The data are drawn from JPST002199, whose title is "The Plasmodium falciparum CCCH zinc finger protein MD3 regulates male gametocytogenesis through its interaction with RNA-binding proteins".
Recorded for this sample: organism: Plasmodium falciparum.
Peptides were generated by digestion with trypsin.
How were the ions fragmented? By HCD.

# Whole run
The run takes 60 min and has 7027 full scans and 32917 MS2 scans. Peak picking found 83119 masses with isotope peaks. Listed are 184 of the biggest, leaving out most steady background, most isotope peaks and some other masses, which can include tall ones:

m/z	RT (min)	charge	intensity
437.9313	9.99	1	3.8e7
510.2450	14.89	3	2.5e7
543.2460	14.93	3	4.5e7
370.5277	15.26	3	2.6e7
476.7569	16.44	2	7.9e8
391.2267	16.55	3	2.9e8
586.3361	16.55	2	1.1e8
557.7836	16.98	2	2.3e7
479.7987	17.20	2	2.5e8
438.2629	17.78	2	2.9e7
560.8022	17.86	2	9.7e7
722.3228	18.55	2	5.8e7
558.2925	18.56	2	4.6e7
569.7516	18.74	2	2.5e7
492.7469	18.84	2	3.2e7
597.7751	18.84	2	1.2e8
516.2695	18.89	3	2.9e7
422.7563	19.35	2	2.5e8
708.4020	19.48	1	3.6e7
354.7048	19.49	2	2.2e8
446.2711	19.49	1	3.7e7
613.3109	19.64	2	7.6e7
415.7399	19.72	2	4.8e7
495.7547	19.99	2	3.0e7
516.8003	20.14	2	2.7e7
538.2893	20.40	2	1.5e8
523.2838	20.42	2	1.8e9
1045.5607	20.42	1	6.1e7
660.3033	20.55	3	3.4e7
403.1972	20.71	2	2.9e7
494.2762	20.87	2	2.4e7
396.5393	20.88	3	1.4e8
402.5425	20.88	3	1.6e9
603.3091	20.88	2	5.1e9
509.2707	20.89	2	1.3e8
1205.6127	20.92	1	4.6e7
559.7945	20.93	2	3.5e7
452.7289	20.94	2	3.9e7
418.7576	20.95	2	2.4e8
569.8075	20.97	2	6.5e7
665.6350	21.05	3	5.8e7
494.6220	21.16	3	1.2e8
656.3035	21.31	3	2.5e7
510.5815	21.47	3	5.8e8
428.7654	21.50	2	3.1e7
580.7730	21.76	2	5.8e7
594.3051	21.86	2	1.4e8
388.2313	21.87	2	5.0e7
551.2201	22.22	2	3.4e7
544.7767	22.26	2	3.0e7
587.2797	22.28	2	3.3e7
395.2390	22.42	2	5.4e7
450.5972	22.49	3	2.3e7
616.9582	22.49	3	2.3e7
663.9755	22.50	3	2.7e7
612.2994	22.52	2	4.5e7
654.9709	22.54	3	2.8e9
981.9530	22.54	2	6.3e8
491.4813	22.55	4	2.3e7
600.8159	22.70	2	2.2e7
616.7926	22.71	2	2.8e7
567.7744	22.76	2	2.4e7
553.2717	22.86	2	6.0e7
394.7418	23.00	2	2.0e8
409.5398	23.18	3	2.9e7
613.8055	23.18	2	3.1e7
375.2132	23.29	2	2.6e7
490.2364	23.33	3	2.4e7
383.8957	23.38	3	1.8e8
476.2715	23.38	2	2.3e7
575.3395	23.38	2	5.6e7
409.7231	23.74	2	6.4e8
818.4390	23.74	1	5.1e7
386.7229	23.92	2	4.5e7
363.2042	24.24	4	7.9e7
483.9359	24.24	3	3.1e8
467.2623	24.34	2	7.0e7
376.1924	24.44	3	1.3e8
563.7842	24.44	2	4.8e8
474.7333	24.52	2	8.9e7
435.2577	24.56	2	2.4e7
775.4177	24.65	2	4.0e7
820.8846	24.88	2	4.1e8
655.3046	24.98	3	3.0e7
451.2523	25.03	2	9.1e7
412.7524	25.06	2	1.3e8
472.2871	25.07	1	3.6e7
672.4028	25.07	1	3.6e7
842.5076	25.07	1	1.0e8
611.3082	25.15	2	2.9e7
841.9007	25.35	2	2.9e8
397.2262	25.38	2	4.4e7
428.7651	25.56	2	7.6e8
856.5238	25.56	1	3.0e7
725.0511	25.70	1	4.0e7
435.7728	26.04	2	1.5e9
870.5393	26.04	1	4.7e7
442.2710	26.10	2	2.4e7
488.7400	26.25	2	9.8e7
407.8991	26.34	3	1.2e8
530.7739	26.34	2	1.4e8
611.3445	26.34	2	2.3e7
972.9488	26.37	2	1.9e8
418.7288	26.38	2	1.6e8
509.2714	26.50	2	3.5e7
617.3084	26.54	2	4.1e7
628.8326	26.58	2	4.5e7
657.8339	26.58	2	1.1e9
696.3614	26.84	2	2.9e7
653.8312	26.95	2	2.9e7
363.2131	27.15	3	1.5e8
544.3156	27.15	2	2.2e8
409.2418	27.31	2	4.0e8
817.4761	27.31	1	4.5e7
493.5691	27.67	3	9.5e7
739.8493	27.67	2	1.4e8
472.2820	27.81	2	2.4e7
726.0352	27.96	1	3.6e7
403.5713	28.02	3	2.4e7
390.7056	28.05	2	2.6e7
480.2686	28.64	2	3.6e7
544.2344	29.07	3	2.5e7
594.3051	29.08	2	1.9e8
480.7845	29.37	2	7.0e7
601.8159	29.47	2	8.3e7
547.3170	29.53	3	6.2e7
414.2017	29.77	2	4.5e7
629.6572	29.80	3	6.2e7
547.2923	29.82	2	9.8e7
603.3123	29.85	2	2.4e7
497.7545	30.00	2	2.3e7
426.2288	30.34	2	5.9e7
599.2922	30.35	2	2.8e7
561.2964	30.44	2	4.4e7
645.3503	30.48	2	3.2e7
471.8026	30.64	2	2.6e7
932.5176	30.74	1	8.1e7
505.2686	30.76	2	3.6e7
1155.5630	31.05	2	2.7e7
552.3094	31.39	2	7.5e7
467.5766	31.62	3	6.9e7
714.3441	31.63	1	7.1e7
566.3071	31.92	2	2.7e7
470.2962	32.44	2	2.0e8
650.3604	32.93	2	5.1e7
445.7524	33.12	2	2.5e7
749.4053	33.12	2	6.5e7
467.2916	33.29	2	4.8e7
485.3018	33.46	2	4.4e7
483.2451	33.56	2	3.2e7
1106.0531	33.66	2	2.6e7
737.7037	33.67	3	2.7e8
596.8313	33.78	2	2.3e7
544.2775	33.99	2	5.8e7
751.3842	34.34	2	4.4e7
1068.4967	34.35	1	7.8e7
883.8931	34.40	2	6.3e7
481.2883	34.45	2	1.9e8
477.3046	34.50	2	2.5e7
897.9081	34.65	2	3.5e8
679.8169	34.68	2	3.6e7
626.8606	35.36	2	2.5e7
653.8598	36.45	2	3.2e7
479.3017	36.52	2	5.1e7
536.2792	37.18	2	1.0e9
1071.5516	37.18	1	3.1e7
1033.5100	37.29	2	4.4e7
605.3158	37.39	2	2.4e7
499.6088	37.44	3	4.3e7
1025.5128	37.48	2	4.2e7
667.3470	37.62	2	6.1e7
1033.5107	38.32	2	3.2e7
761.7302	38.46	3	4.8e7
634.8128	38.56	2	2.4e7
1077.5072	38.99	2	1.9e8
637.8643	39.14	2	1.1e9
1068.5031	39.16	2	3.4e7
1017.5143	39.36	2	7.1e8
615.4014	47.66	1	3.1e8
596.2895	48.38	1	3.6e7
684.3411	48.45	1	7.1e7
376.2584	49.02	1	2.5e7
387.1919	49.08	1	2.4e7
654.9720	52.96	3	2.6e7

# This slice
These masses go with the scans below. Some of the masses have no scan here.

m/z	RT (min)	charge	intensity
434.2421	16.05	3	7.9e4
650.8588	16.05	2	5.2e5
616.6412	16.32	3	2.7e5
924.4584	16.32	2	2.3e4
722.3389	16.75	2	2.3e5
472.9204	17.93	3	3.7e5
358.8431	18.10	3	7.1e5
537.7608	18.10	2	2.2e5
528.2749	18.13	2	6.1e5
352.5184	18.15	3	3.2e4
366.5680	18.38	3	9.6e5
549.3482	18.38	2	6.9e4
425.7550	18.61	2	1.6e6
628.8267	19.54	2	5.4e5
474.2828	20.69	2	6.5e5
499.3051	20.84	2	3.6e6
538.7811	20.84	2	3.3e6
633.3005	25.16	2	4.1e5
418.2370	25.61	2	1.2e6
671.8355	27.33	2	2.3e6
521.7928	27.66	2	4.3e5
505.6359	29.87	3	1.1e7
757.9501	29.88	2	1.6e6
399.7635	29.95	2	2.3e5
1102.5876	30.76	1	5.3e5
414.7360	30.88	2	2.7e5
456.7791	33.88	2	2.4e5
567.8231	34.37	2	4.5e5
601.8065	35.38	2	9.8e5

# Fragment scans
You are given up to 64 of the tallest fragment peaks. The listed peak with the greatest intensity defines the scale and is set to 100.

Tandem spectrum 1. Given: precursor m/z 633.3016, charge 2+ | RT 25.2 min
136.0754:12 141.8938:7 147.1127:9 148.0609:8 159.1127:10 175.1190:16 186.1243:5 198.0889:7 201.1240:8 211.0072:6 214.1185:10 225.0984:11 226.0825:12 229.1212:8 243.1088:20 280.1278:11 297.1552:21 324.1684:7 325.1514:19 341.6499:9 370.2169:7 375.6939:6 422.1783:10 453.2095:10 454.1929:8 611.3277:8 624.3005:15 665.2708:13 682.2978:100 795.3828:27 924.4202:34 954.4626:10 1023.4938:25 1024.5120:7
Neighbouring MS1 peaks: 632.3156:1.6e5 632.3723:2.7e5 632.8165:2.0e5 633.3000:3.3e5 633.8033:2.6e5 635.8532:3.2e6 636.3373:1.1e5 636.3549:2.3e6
Fragment assignments:
175.12 → y1+
422.18 → y3+
682.30 → y5+
341.65 → y5++
795.38 → y6+
924.42 → y7+
1023.49 → y8+
243.11 → b2+
665.27 → y5-NH3+
225.10 → b2-H2O+
226.08 → b2-NH3+
324.17 → b3-H2O+
325.15 → b3-NH3+
453.21 → b4-H2O+
454.19 → b4-NH3+
624.30 → precursor-H2O++
186.12 → int. NV-CO
214.12 → int. NV
136.08 → imm. Y
Peptide call: QNVELPYSC(+57.02)R
Est. probability: 0.99
Not ruled out: none

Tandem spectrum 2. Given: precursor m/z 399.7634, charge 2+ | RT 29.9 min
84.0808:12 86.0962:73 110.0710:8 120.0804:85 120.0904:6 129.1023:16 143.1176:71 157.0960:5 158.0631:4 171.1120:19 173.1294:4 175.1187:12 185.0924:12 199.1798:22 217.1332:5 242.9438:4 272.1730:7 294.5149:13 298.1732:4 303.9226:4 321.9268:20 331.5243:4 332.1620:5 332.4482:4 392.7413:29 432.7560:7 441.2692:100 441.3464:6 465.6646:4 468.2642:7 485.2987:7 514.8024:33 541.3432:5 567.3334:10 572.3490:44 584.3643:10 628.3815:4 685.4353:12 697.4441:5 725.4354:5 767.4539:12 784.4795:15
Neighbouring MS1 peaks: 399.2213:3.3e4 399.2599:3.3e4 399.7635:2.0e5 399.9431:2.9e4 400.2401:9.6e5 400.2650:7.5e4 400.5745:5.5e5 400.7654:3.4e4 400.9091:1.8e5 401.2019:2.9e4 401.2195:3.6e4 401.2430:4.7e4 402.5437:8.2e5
Fragment assignments: no ion series assigned
Peptide call: unassigned

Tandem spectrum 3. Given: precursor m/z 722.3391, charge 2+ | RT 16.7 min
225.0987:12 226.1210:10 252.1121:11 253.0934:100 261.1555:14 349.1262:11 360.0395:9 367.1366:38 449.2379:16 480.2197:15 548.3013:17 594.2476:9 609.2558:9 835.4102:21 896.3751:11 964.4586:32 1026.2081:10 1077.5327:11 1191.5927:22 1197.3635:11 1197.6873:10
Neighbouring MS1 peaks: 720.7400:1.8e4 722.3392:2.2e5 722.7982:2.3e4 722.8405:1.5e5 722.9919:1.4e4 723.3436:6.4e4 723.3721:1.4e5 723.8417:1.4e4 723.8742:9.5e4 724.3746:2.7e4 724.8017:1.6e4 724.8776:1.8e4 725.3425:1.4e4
Fragment assignments:
261.16 → y2+
449.24 → y4+
548.30 → y5+
835.41 → y8+
964.46 → y9+
1077.53 → y10+
1191.59 → y11+
253.09 → b2+
367.14 → b3+
480.22 → b4+
609.26 → b5+
896.38 → b8+
349.13 → b3-H2O+
225.10 → a2+
Peptide call: DHNIEATDVSTNK
Est. probability: 0.99
Not ruled out: none

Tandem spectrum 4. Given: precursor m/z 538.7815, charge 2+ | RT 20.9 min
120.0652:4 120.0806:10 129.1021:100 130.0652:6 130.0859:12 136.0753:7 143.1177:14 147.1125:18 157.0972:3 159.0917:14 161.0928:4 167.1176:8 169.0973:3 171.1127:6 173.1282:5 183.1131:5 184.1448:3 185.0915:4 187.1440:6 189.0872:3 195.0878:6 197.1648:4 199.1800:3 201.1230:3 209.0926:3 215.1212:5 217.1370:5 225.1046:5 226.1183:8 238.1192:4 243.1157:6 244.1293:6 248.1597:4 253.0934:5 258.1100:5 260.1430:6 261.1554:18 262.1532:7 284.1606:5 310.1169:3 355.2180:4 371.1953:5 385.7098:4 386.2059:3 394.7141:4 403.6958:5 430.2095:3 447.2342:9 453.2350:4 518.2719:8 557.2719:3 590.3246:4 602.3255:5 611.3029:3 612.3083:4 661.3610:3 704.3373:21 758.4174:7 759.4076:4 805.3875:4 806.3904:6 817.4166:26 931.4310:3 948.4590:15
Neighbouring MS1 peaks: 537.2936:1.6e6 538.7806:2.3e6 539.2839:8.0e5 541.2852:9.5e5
Fragment assignments:
147.11 → y1+
261.16 → y2+
447.23 → y3+
518.27 → y4+
704.34 → y6+
817.42 → y7+
948.46 → y8+
260.14 → b2+
129.10 → y1-H2O+
130.09 → y1-NH3+
244.13 → y2-NH3+
430.21 → y3-NH3+
931.43 → y8-NH3+
243.12 → b2-NH3+
355.22 → b3-H2O+
258.11 → int. GEA
159.09 → imm. W
Peptide call: KMIGEAWNK
Est. probability: 0.99
Not ruled out: none

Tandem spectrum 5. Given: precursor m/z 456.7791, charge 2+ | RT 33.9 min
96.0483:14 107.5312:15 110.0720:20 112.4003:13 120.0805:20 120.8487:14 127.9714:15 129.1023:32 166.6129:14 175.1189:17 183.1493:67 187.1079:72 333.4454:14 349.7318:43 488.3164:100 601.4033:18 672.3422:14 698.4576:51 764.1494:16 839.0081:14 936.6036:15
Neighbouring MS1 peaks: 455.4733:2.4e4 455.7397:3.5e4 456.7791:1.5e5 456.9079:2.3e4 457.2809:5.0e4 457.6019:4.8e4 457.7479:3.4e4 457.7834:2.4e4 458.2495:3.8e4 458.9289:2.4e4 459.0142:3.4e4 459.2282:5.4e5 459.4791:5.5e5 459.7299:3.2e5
Fragment assignments:
175.12 → y1+
488.32 → y4+
601.40 → y5+
698.46 → y6+
349.73 → y6++
187.11 → a2+
Peptide call: DVPISIIR
Est. probability: 0.99
Not ruled out: none

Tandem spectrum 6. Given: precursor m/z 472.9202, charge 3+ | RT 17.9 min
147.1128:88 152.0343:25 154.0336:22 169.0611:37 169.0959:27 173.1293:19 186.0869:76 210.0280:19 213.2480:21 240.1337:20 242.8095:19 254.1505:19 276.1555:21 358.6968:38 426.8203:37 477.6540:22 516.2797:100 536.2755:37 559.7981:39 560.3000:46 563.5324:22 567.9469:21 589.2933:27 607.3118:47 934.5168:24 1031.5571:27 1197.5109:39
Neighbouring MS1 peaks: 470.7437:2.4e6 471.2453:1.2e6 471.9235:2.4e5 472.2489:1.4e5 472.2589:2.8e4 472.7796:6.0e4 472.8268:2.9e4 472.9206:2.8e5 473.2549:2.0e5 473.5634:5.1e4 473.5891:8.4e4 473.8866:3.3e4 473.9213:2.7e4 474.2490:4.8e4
Fragment assignments:
147.11 → y1+
276.16 → y2+
536.28 → y4+
607.31 → y5+
934.52 → y8+
1031.56 → y9+
516.28 → y9++
559.80 → y10++
186.09 → b2+
589.29 → y5-H2O+
169.06 → b2-NH3+
169.10 → int. PA
560.30 → y10++ 13C
Peptide call: GQLSPAQKAPYEK
Est. probability: 0.99
Not ruled out: none

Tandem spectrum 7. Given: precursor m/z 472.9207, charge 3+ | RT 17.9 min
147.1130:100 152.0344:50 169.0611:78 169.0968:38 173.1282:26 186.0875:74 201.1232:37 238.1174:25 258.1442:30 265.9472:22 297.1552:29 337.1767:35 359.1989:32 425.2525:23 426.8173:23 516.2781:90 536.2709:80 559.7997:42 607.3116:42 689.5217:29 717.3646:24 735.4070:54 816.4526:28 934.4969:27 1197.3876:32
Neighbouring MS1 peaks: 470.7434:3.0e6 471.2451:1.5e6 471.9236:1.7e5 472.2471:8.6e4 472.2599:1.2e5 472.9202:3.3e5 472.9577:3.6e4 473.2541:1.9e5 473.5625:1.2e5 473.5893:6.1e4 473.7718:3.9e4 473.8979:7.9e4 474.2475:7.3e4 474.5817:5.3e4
Same precursor as scan 6 and at about the same time. Shared peaks include scan 6's b2+, y1+, y4+, y5+, y8+, y9++ and y10++.
Fragment assignments:
147.11 → y1+
536.27 → y4+
607.31 → y5+
735.41 → y6+
934.50 → y8+
516.28 → y9++
559.80 → y10++
186.09 → b2+
258.14 → y2-H2O+
359.20 → y6-H2O++
169.06 → b2-NH3+
169.10 → int. PA
173.13 → int. LS-CO
201.12 → int. LS
297.16 → int. PAQ
425.25 → int. PAQK
Peptide call: GQLSPAQKAPYEK
Est. probability: 0.99
Not ruled out: none

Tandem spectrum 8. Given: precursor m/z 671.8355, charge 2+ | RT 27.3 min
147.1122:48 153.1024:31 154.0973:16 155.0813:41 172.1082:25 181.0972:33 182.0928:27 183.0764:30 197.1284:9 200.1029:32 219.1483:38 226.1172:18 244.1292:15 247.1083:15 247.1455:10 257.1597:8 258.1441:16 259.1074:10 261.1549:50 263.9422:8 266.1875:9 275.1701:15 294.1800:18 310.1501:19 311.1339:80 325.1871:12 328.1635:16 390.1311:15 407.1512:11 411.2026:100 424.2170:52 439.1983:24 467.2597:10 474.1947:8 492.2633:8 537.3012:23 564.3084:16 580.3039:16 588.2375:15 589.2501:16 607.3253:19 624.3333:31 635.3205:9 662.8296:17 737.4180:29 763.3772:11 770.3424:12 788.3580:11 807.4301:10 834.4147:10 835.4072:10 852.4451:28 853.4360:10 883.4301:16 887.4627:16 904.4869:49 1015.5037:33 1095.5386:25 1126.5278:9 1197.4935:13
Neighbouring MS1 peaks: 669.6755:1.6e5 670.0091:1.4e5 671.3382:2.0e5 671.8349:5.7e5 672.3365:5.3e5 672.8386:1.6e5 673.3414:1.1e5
Fragment assignments:
147.11 → y1+
261.15 → y2+
424.22 → y3+
537.30 → y4+
624.33 → y5+
737.42 → y6+
852.45 → y7+
1015.50 → y8+
200.10 → b2+
328.16 → b3+
244.13 → y2-NH3+
1126.53 → y9-NH3+
182.09 → b2-H2O+
183.08 → b2-NH3+
310.15 → b3-H2O+
311.13 → b3-NH3+
474.19 → b4-NH3+
588.24 → b5-H2O+
788.36 → b7-H2O+
172.11 → a2+
662.83 → precursor-H2O++
Peptide call: QAQYDLSIYNK
Est. probability: 0.99
Not ruled out: none

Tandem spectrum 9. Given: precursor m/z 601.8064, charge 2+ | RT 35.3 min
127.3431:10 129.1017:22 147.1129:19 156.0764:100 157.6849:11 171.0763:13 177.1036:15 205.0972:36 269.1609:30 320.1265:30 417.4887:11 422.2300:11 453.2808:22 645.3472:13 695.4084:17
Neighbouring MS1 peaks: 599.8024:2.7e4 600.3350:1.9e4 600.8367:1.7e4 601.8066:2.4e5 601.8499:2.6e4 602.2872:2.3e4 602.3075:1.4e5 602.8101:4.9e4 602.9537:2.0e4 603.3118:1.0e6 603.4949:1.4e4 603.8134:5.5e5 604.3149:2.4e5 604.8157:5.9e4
Fragment assignments:
156.08 → y1+
269.16 → y2+
453.28 → y4+
695.41 → y6+
205.10 → b2+
320.13 → b3+
177.10 → a2+
Peptide call: FGDSTELALLH
Est. probability: 0.99
Not ruled out: none

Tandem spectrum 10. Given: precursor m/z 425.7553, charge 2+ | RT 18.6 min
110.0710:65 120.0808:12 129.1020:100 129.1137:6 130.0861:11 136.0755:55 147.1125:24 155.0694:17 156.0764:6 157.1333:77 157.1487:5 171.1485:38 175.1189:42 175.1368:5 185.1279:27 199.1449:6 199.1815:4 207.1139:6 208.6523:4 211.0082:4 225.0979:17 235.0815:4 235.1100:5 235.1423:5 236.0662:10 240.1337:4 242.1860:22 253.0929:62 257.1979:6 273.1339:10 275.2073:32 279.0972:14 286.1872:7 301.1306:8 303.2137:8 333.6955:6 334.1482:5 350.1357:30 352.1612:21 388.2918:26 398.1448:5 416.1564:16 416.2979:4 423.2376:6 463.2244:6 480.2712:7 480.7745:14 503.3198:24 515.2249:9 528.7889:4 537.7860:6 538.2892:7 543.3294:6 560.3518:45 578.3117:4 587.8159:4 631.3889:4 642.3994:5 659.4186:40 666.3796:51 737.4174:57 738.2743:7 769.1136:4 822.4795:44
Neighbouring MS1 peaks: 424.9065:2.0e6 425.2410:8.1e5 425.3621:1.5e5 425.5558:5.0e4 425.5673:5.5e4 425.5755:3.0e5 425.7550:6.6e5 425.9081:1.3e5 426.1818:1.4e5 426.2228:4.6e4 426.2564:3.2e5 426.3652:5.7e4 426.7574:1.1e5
Fragment assignments:
147.11 → y1+
275.21 → y2+
388.29 → y3+
503.32 → y4+
666.38 → y5+
333.70 → y5++
737.42 → y6+
185.13 → b2+
129.10 → y1-H2O+
130.09 → y1-NH3+
257.20 → y2-H2O+
157.13 → a2+
350.14 → int. AYD
136.08 → imm. Y
Peptide call: LAYDIKK
Est. probability: 0.95
Not ruled out: none
Probable co-eluting peptide: VVDHYVGSLKR (3+), giving y1+ 175.12, b2+ 199.14, y2+ 303.21, y3+ 416.30, y5+ 560.35, y6+ 659.42, y7+ 822.48

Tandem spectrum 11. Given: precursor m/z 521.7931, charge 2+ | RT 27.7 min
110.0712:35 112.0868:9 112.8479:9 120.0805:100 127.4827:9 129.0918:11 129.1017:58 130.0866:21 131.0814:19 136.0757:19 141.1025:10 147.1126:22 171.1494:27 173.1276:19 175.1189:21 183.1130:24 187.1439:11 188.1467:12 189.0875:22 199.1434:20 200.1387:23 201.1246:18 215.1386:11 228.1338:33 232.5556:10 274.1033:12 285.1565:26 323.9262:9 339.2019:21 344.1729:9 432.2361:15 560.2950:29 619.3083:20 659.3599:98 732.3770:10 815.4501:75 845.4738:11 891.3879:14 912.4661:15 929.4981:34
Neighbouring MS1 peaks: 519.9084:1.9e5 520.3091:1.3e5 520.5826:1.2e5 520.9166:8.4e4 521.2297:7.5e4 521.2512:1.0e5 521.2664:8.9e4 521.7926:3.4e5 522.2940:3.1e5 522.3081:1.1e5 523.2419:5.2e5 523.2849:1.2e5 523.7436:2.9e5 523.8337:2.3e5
Fragment assignments:
175.12 → y1+
432.24 → y3+
560.30 → y4+
659.36 → y5+
815.45 → y7+
929.50 → y8+
228.13 → b2+
285.16 → b3+
344.17 → y2-NH3+
912.47 → y8-NH3+
200.14 → a2+
112.09 → imm. R-NH3
Peptide call: INGVVQAWR
Est. probability: 0.99
Not ruled out: none

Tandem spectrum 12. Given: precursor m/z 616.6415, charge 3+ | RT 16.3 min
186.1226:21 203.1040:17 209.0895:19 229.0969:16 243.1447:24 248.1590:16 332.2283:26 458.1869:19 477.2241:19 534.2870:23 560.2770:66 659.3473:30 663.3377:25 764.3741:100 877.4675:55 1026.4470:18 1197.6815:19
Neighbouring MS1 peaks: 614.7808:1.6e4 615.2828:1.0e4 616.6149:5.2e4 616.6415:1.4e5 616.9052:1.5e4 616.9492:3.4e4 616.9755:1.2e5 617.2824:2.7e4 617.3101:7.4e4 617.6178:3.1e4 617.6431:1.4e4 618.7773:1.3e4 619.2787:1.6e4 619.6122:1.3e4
Fragment assignments:
332.23 → y3+
534.29 → y5+
663.34 → y6+
764.37 → y7+
877.47 → y8+
243.14 → b2+
477.22 → b9-H2O++
186.12 → int. GK
Peptide call: NKNGDLNNTLTESDGKK
Est. probability: 0.90
Not ruled out: none

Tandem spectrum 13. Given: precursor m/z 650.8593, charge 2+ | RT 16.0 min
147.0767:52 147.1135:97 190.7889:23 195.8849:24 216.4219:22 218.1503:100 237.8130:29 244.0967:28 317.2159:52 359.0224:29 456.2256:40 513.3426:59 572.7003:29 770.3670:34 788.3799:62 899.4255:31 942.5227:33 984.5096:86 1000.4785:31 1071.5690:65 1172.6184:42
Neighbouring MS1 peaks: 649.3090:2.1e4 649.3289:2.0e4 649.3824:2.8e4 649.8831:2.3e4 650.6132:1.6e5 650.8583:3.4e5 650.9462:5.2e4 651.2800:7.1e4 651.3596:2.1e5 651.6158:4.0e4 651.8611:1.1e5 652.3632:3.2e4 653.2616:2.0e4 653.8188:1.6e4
Fragment assignments:
147.11 → y1+
218.15 → y2+
317.22 → y3+
513.34 → y5+
942.52 → y9+
1071.57 → y10+
1172.62 → y11+
788.38 → b7+
984.51 → b9+
770.37 → b7-H2O+
Peptide call: KTEAQETPVVAK
Est. probability: 0.99
Not ruled out: none

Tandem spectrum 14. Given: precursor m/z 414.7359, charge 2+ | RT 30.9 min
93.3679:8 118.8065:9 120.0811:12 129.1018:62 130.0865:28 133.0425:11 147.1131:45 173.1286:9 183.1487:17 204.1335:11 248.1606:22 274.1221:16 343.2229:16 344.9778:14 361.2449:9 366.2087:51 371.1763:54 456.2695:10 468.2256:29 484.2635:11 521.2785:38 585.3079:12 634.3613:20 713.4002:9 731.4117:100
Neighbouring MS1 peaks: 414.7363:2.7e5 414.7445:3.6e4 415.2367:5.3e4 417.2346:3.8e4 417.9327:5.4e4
Fragment assignments:
147.11 → y1+
248.16 → y2+
361.24 → y3+
521.28 → y4+
634.36 → y5+
731.41 → y6+
366.21 → y6++
468.23 → b4+
129.10 → y1-H2O+
130.09 → y1-NH3+
713.40 → y6-H2O+
274.12 → int. LC(+57.02)
371.18 → int. PLC(+57.02)
585.31 → int. PLC(+57.02)IT
133.04 → imm. C(cam)
Peptide call: PPLC(+57.02)ITK
Est. probability: 0.99
Not ruled out: none

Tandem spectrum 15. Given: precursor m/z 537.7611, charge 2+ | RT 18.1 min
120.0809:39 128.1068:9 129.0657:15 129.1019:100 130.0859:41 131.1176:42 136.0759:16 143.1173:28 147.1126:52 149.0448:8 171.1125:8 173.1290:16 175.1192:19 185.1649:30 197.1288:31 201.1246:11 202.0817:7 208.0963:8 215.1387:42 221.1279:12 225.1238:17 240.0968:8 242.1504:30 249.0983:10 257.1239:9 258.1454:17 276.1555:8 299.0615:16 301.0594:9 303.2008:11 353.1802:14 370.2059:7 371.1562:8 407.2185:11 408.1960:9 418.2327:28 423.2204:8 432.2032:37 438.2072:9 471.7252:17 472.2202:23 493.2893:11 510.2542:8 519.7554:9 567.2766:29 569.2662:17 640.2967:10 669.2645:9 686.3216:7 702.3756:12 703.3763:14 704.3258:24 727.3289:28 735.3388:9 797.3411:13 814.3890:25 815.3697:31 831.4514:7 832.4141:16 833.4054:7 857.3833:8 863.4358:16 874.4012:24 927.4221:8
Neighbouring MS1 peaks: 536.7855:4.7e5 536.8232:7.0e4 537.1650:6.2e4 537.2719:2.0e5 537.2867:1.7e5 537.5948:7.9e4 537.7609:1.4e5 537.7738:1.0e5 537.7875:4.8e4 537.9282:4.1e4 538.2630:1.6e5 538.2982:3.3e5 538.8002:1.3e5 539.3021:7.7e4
Fragment assignments:
175.12 → y1+
432.20 → y3+
569.27 → y4+
640.30 → y5+
727.33 → y6+
874.40 → y7+
201.12 → b2+
857.38 → y7-NH3+
173.13 → a2+
120.08 → imm. F
Peptide call: VTFSAHPC(+57.02)R
Est. probability: 0.99
Not ruled out: none

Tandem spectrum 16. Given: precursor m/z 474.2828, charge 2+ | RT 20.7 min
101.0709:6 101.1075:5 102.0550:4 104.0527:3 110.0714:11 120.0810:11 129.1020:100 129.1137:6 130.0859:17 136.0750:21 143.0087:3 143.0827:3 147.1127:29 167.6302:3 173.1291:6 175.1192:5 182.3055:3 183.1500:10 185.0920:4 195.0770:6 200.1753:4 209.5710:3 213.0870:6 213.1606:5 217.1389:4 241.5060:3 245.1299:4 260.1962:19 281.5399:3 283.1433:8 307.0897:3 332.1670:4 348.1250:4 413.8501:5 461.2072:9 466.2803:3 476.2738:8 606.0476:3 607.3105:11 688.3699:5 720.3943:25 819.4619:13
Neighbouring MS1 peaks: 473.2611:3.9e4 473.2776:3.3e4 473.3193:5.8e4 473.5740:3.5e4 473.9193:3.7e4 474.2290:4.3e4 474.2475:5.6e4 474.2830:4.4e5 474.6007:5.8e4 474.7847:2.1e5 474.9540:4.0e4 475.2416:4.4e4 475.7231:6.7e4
Fragment assignments:
147.11 → y1+
260.20 → y2+
476.27 → y4+
607.31 → y5+
720.39 → y6+
819.46 → y7+
688.37 → b6+
129.10 → y1-H2O+
130.09 → y1-NH3+
101.11 → a1+
200.18 → a2+
461.21 → int. IMSE
102.06 → imm. E
104.05 → imm. M
Peptide call: KVIMSEIK
Est. probability: 0.99
Not ruled out: none

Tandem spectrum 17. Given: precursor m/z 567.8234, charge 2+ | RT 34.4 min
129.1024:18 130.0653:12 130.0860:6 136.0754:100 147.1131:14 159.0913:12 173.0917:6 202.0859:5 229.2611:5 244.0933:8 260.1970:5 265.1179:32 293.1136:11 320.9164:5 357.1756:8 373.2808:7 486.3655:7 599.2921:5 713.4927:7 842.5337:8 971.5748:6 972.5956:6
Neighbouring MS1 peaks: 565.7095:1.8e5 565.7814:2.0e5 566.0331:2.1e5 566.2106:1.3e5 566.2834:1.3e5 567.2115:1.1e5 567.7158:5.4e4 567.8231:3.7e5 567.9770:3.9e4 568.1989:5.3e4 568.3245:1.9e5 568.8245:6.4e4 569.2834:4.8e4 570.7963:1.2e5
Fragment assignments:
147.11 → y1+
260.20 → y2+
373.28 → y3+
486.37 → y4+
713.49 → y6+
842.53 → y7+
971.57 → y8+
293.11 → b2+
129.10 → y1-H2O+
130.09 → y1-NH3+
265.12 → a2+
244.09 → int. EN
357.18 → int. ENI
136.08 → imm. Y
Peptide call: YEENIILLK
Est. probability: 0.99
Not ruled out: none

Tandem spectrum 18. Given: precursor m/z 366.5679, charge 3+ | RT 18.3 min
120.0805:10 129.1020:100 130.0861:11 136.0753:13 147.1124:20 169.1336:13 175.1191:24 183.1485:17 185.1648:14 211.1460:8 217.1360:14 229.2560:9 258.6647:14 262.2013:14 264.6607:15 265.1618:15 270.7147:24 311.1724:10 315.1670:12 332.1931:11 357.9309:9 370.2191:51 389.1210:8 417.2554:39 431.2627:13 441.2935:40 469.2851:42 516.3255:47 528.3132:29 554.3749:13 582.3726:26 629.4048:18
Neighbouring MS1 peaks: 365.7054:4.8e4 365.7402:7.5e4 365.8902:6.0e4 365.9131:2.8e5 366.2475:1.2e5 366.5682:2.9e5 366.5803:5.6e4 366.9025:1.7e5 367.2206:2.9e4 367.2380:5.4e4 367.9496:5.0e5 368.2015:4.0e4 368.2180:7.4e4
Fragment assignments:
175.12 → y1+
417.26 → y3+
516.33 → y4+
258.66 → y4++
629.40 → y5+
370.22 → b4+
469.29 → b5+
582.37 → b6+
441.29 → a5+
554.37 → a6+
Peptide call: RGVGVLVNKR
Est. probability: 0.99
Not ruled out: none

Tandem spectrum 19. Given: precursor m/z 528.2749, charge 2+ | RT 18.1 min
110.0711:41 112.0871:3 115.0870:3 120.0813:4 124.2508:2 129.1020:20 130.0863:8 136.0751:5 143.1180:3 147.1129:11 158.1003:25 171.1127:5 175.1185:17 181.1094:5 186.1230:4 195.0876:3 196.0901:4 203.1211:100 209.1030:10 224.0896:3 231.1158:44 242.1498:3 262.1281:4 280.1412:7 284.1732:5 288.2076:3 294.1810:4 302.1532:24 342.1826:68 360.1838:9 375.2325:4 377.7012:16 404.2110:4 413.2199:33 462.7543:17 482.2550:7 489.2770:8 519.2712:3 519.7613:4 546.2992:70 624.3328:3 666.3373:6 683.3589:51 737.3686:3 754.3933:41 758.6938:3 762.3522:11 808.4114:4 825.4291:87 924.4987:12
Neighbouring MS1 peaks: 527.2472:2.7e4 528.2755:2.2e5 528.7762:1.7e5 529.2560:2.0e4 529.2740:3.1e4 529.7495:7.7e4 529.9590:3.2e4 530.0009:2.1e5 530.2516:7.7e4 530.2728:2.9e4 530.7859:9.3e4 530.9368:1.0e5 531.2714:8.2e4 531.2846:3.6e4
Fragment assignments:
175.12 → y1+
375.23 → y3+
489.28 → y4+
546.30 → y5+
683.36 → y6+
342.18 → y6++
754.39 → y7+
377.70 → y7++
825.43 → y8+
413.22 → y8++
924.50 → y9+
462.75 → y9++
231.12 → b2+
302.15 → b3+
666.34 → y6-NH3+
737.37 → y7-NH3+
808.41 → y8-NH3+
404.21 → y8-H2O++
203.12 → a2+
519.27 → precursor-H2O++
519.76 → precursor-NH3++
143.12 → int. VA-CO
171.11 → int. VA
181.11 → int. AH-CO
195.09 → int. HG
209.10 → int. AH
242.15 → int. VAA
280.14 → int. AAH
110.07 → imm. H
112.09 → imm. R-NH3
Peptide call: MVAAHGNSLR
Est. probability: 0.99
Not ruled out: none

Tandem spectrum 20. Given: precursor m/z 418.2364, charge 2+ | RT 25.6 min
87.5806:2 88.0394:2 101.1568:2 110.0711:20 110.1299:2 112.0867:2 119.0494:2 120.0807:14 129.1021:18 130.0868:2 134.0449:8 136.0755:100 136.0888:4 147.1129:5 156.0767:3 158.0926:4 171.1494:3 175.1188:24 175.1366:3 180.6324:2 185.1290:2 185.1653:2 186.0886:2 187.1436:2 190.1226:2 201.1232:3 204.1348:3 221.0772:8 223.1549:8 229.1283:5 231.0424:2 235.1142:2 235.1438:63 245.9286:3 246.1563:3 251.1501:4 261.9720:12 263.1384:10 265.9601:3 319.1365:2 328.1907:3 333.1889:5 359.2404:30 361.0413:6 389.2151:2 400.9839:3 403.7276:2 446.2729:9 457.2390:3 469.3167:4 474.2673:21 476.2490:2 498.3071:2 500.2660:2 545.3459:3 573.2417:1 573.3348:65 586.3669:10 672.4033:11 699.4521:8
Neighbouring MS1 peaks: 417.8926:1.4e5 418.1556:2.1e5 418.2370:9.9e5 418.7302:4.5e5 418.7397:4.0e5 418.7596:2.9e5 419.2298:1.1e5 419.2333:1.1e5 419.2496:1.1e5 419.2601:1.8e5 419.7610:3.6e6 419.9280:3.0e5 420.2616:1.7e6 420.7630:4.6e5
Fragment assignments:
175.12 → y1+
246.16 → y2+
359.24 → y3+
474.27 → y4+
573.33 → y5+
672.40 → y6+
263.14 → b2+
158.09 → y1-NH3+
229.13 → y2-NH3+
457.24 → y4-NH3+
328.19 → y6-NH3++
235.14 → a2+
185.13 → int. IA
88.04 → imm. D
112.09 → imm. R-NH3
136.08 → imm. Y
Peptide call: YVVDIAR
Est. probability: 0.99
Not ruled out: none

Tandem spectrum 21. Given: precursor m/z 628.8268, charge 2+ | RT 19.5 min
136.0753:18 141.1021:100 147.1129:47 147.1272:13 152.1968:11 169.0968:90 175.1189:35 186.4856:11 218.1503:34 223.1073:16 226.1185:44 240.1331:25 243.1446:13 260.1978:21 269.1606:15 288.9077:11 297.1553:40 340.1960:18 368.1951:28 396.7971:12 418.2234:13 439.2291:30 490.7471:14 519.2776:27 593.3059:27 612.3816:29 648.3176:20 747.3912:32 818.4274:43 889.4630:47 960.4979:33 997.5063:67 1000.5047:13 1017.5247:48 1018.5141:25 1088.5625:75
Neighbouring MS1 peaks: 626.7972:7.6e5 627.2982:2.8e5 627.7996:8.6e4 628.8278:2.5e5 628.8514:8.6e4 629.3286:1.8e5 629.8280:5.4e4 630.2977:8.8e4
Fragment assignments:
147.11 → y1+
218.15 → y2+
418.22 → y4+
519.28 → y5+
648.32 → y6+
747.39 → y7+
818.43 → y8+
889.46 → y9+
960.50 → y10+
1017.52 → y11+
1088.56 → y12+
593.31 → y13++
169.10 → b2+
240.13 → b3+
297.16 → b4+
368.20 → b5+
439.23 → b6+
1000.50 → y11-NH3+
141.10 → a2+
269.16 → a4+
340.20 → a5+
226.12 → int. PAG
Peptide call: APAGAAAVETAEAK
Est. probability: 0.99
Not ruled out: none

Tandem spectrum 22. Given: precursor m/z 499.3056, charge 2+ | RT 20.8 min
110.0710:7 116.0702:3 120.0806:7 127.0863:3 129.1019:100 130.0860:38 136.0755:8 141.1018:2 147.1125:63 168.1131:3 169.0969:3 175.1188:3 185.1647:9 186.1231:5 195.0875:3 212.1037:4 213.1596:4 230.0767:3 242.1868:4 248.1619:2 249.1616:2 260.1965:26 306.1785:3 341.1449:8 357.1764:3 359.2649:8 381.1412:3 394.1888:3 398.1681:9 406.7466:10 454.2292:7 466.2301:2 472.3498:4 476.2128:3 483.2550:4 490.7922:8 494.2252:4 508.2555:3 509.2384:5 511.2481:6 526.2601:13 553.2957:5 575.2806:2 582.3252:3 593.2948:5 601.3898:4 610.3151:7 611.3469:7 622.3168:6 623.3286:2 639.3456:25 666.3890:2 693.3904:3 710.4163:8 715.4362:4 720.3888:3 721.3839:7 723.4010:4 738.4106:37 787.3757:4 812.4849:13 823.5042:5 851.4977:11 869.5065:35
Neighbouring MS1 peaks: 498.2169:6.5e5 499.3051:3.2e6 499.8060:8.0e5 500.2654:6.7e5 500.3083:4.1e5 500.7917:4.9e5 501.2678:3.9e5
Fragment assignments:
147.11 → y1+
260.20 → y2+
359.26 → y3+
472.35 → y4+
601.39 → y5+
715.44 → y6+
812.48 → y7+
406.75 → y7++
869.51 → y8+
186.12 → b2+
526.26 → b5+
639.35 → b6+
738.41 → b7+
851.50 → b8+
129.10 → y1-H2O+
130.09 → y1-NH3+
242.19 → y2-H2O+
168.11 → b2-H2O+
169.10 → b2-NH3+
508.26 → b5-H2O+
509.24 → b5-NH3+
622.32 → b6-NH3+
721.38 → b7-NH3+
611.35 → a6+
710.42 → a7+
823.50 → a8+
490.79 → precursor-NH3++
185.16 → int. IV-CO
212.10 → int. PN
213.16 → int. IV
341.14 → int. PNE
357.18 → int. NEI
398.17 → int. GPNE
454.23 → int. PNEI
553.30 → int. PNEIV
Peptide call: KGPNEIVLK
Est. probability: 0.99
Not ruled out: none

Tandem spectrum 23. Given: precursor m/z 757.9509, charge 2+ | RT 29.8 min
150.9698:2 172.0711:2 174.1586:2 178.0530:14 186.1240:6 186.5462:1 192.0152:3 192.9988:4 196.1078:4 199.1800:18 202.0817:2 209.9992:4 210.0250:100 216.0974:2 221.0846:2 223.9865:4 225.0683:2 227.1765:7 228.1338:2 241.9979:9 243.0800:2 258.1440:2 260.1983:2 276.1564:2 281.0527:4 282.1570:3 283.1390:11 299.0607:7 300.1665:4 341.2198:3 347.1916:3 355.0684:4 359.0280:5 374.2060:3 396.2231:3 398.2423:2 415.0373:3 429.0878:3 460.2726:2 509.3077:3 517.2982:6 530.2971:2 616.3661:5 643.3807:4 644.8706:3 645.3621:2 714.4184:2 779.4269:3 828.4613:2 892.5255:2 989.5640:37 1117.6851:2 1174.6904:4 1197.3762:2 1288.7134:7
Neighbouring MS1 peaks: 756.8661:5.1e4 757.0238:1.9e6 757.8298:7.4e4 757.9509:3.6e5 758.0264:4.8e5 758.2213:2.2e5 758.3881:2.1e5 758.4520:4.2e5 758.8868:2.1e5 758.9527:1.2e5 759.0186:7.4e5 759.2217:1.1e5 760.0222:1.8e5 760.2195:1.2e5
Fragment assignments:
276.16 → y2+
347.19 → y3+
460.27 → y4+
517.30 → y5+
616.37 → y6+
779.43 → y7+
892.53 → y8+
989.56 → y9+
1174.69 → y11+
1288.71 → y12+
644.87 → y12++
227.18 → b2+
341.22 → b3+
398.24 → b4+
258.14 → y2-H2O+
509.31 → b5-NH3+
199.18 → a2+
300.17 → int. NGK
374.21 → int. PLY
530.30 → int. PLYVG
643.38 → int. PLYVGL
Peptide call: IINGKPLYVGLAEK
Est. probability: 0.99
Not ruled out: none

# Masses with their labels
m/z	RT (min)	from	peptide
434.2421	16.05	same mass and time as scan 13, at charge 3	KTEAQETPVVAK
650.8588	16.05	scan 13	KTEAQETPVVAK
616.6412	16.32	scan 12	NKNGDLNNTLTESDGKK
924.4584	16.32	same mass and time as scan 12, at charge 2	NKNGDLNNTLTESDGKK
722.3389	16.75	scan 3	DHNIEATDVSTNK
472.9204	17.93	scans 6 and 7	GQLSPAQKAPYEK
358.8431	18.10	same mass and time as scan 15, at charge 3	VTFSAHPC(+57.02)R
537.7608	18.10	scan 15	VTFSAHPC(+57.02)R
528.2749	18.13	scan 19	MVAAHGNSLR
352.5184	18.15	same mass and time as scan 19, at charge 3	MVAAHGNSLR
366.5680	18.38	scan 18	RGVGVLVNKR
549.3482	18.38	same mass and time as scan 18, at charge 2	RGVGVLVNKR
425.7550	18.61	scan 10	LAYDIKK
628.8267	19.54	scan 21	APAGAAAVETAEAK
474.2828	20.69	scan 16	KVIMSEIK
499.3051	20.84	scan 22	KGPNEIVLK
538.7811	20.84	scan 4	KMIGEAWNK
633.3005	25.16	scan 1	QNVELPYSC(+57.02)R
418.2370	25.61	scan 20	YVVDIAR
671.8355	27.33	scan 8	QAQYDLSIYNK
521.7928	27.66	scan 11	INGVVQAWR
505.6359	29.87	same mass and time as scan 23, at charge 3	IINGKPLYVGLAEK
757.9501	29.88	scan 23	IINGKPLYVGLAEK
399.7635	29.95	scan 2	no label
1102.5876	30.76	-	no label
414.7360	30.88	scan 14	PPLC(+57.02)ITK
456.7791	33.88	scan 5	DVPISIIR
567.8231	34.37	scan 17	YEENIILLK
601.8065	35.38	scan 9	FGDSTELALLH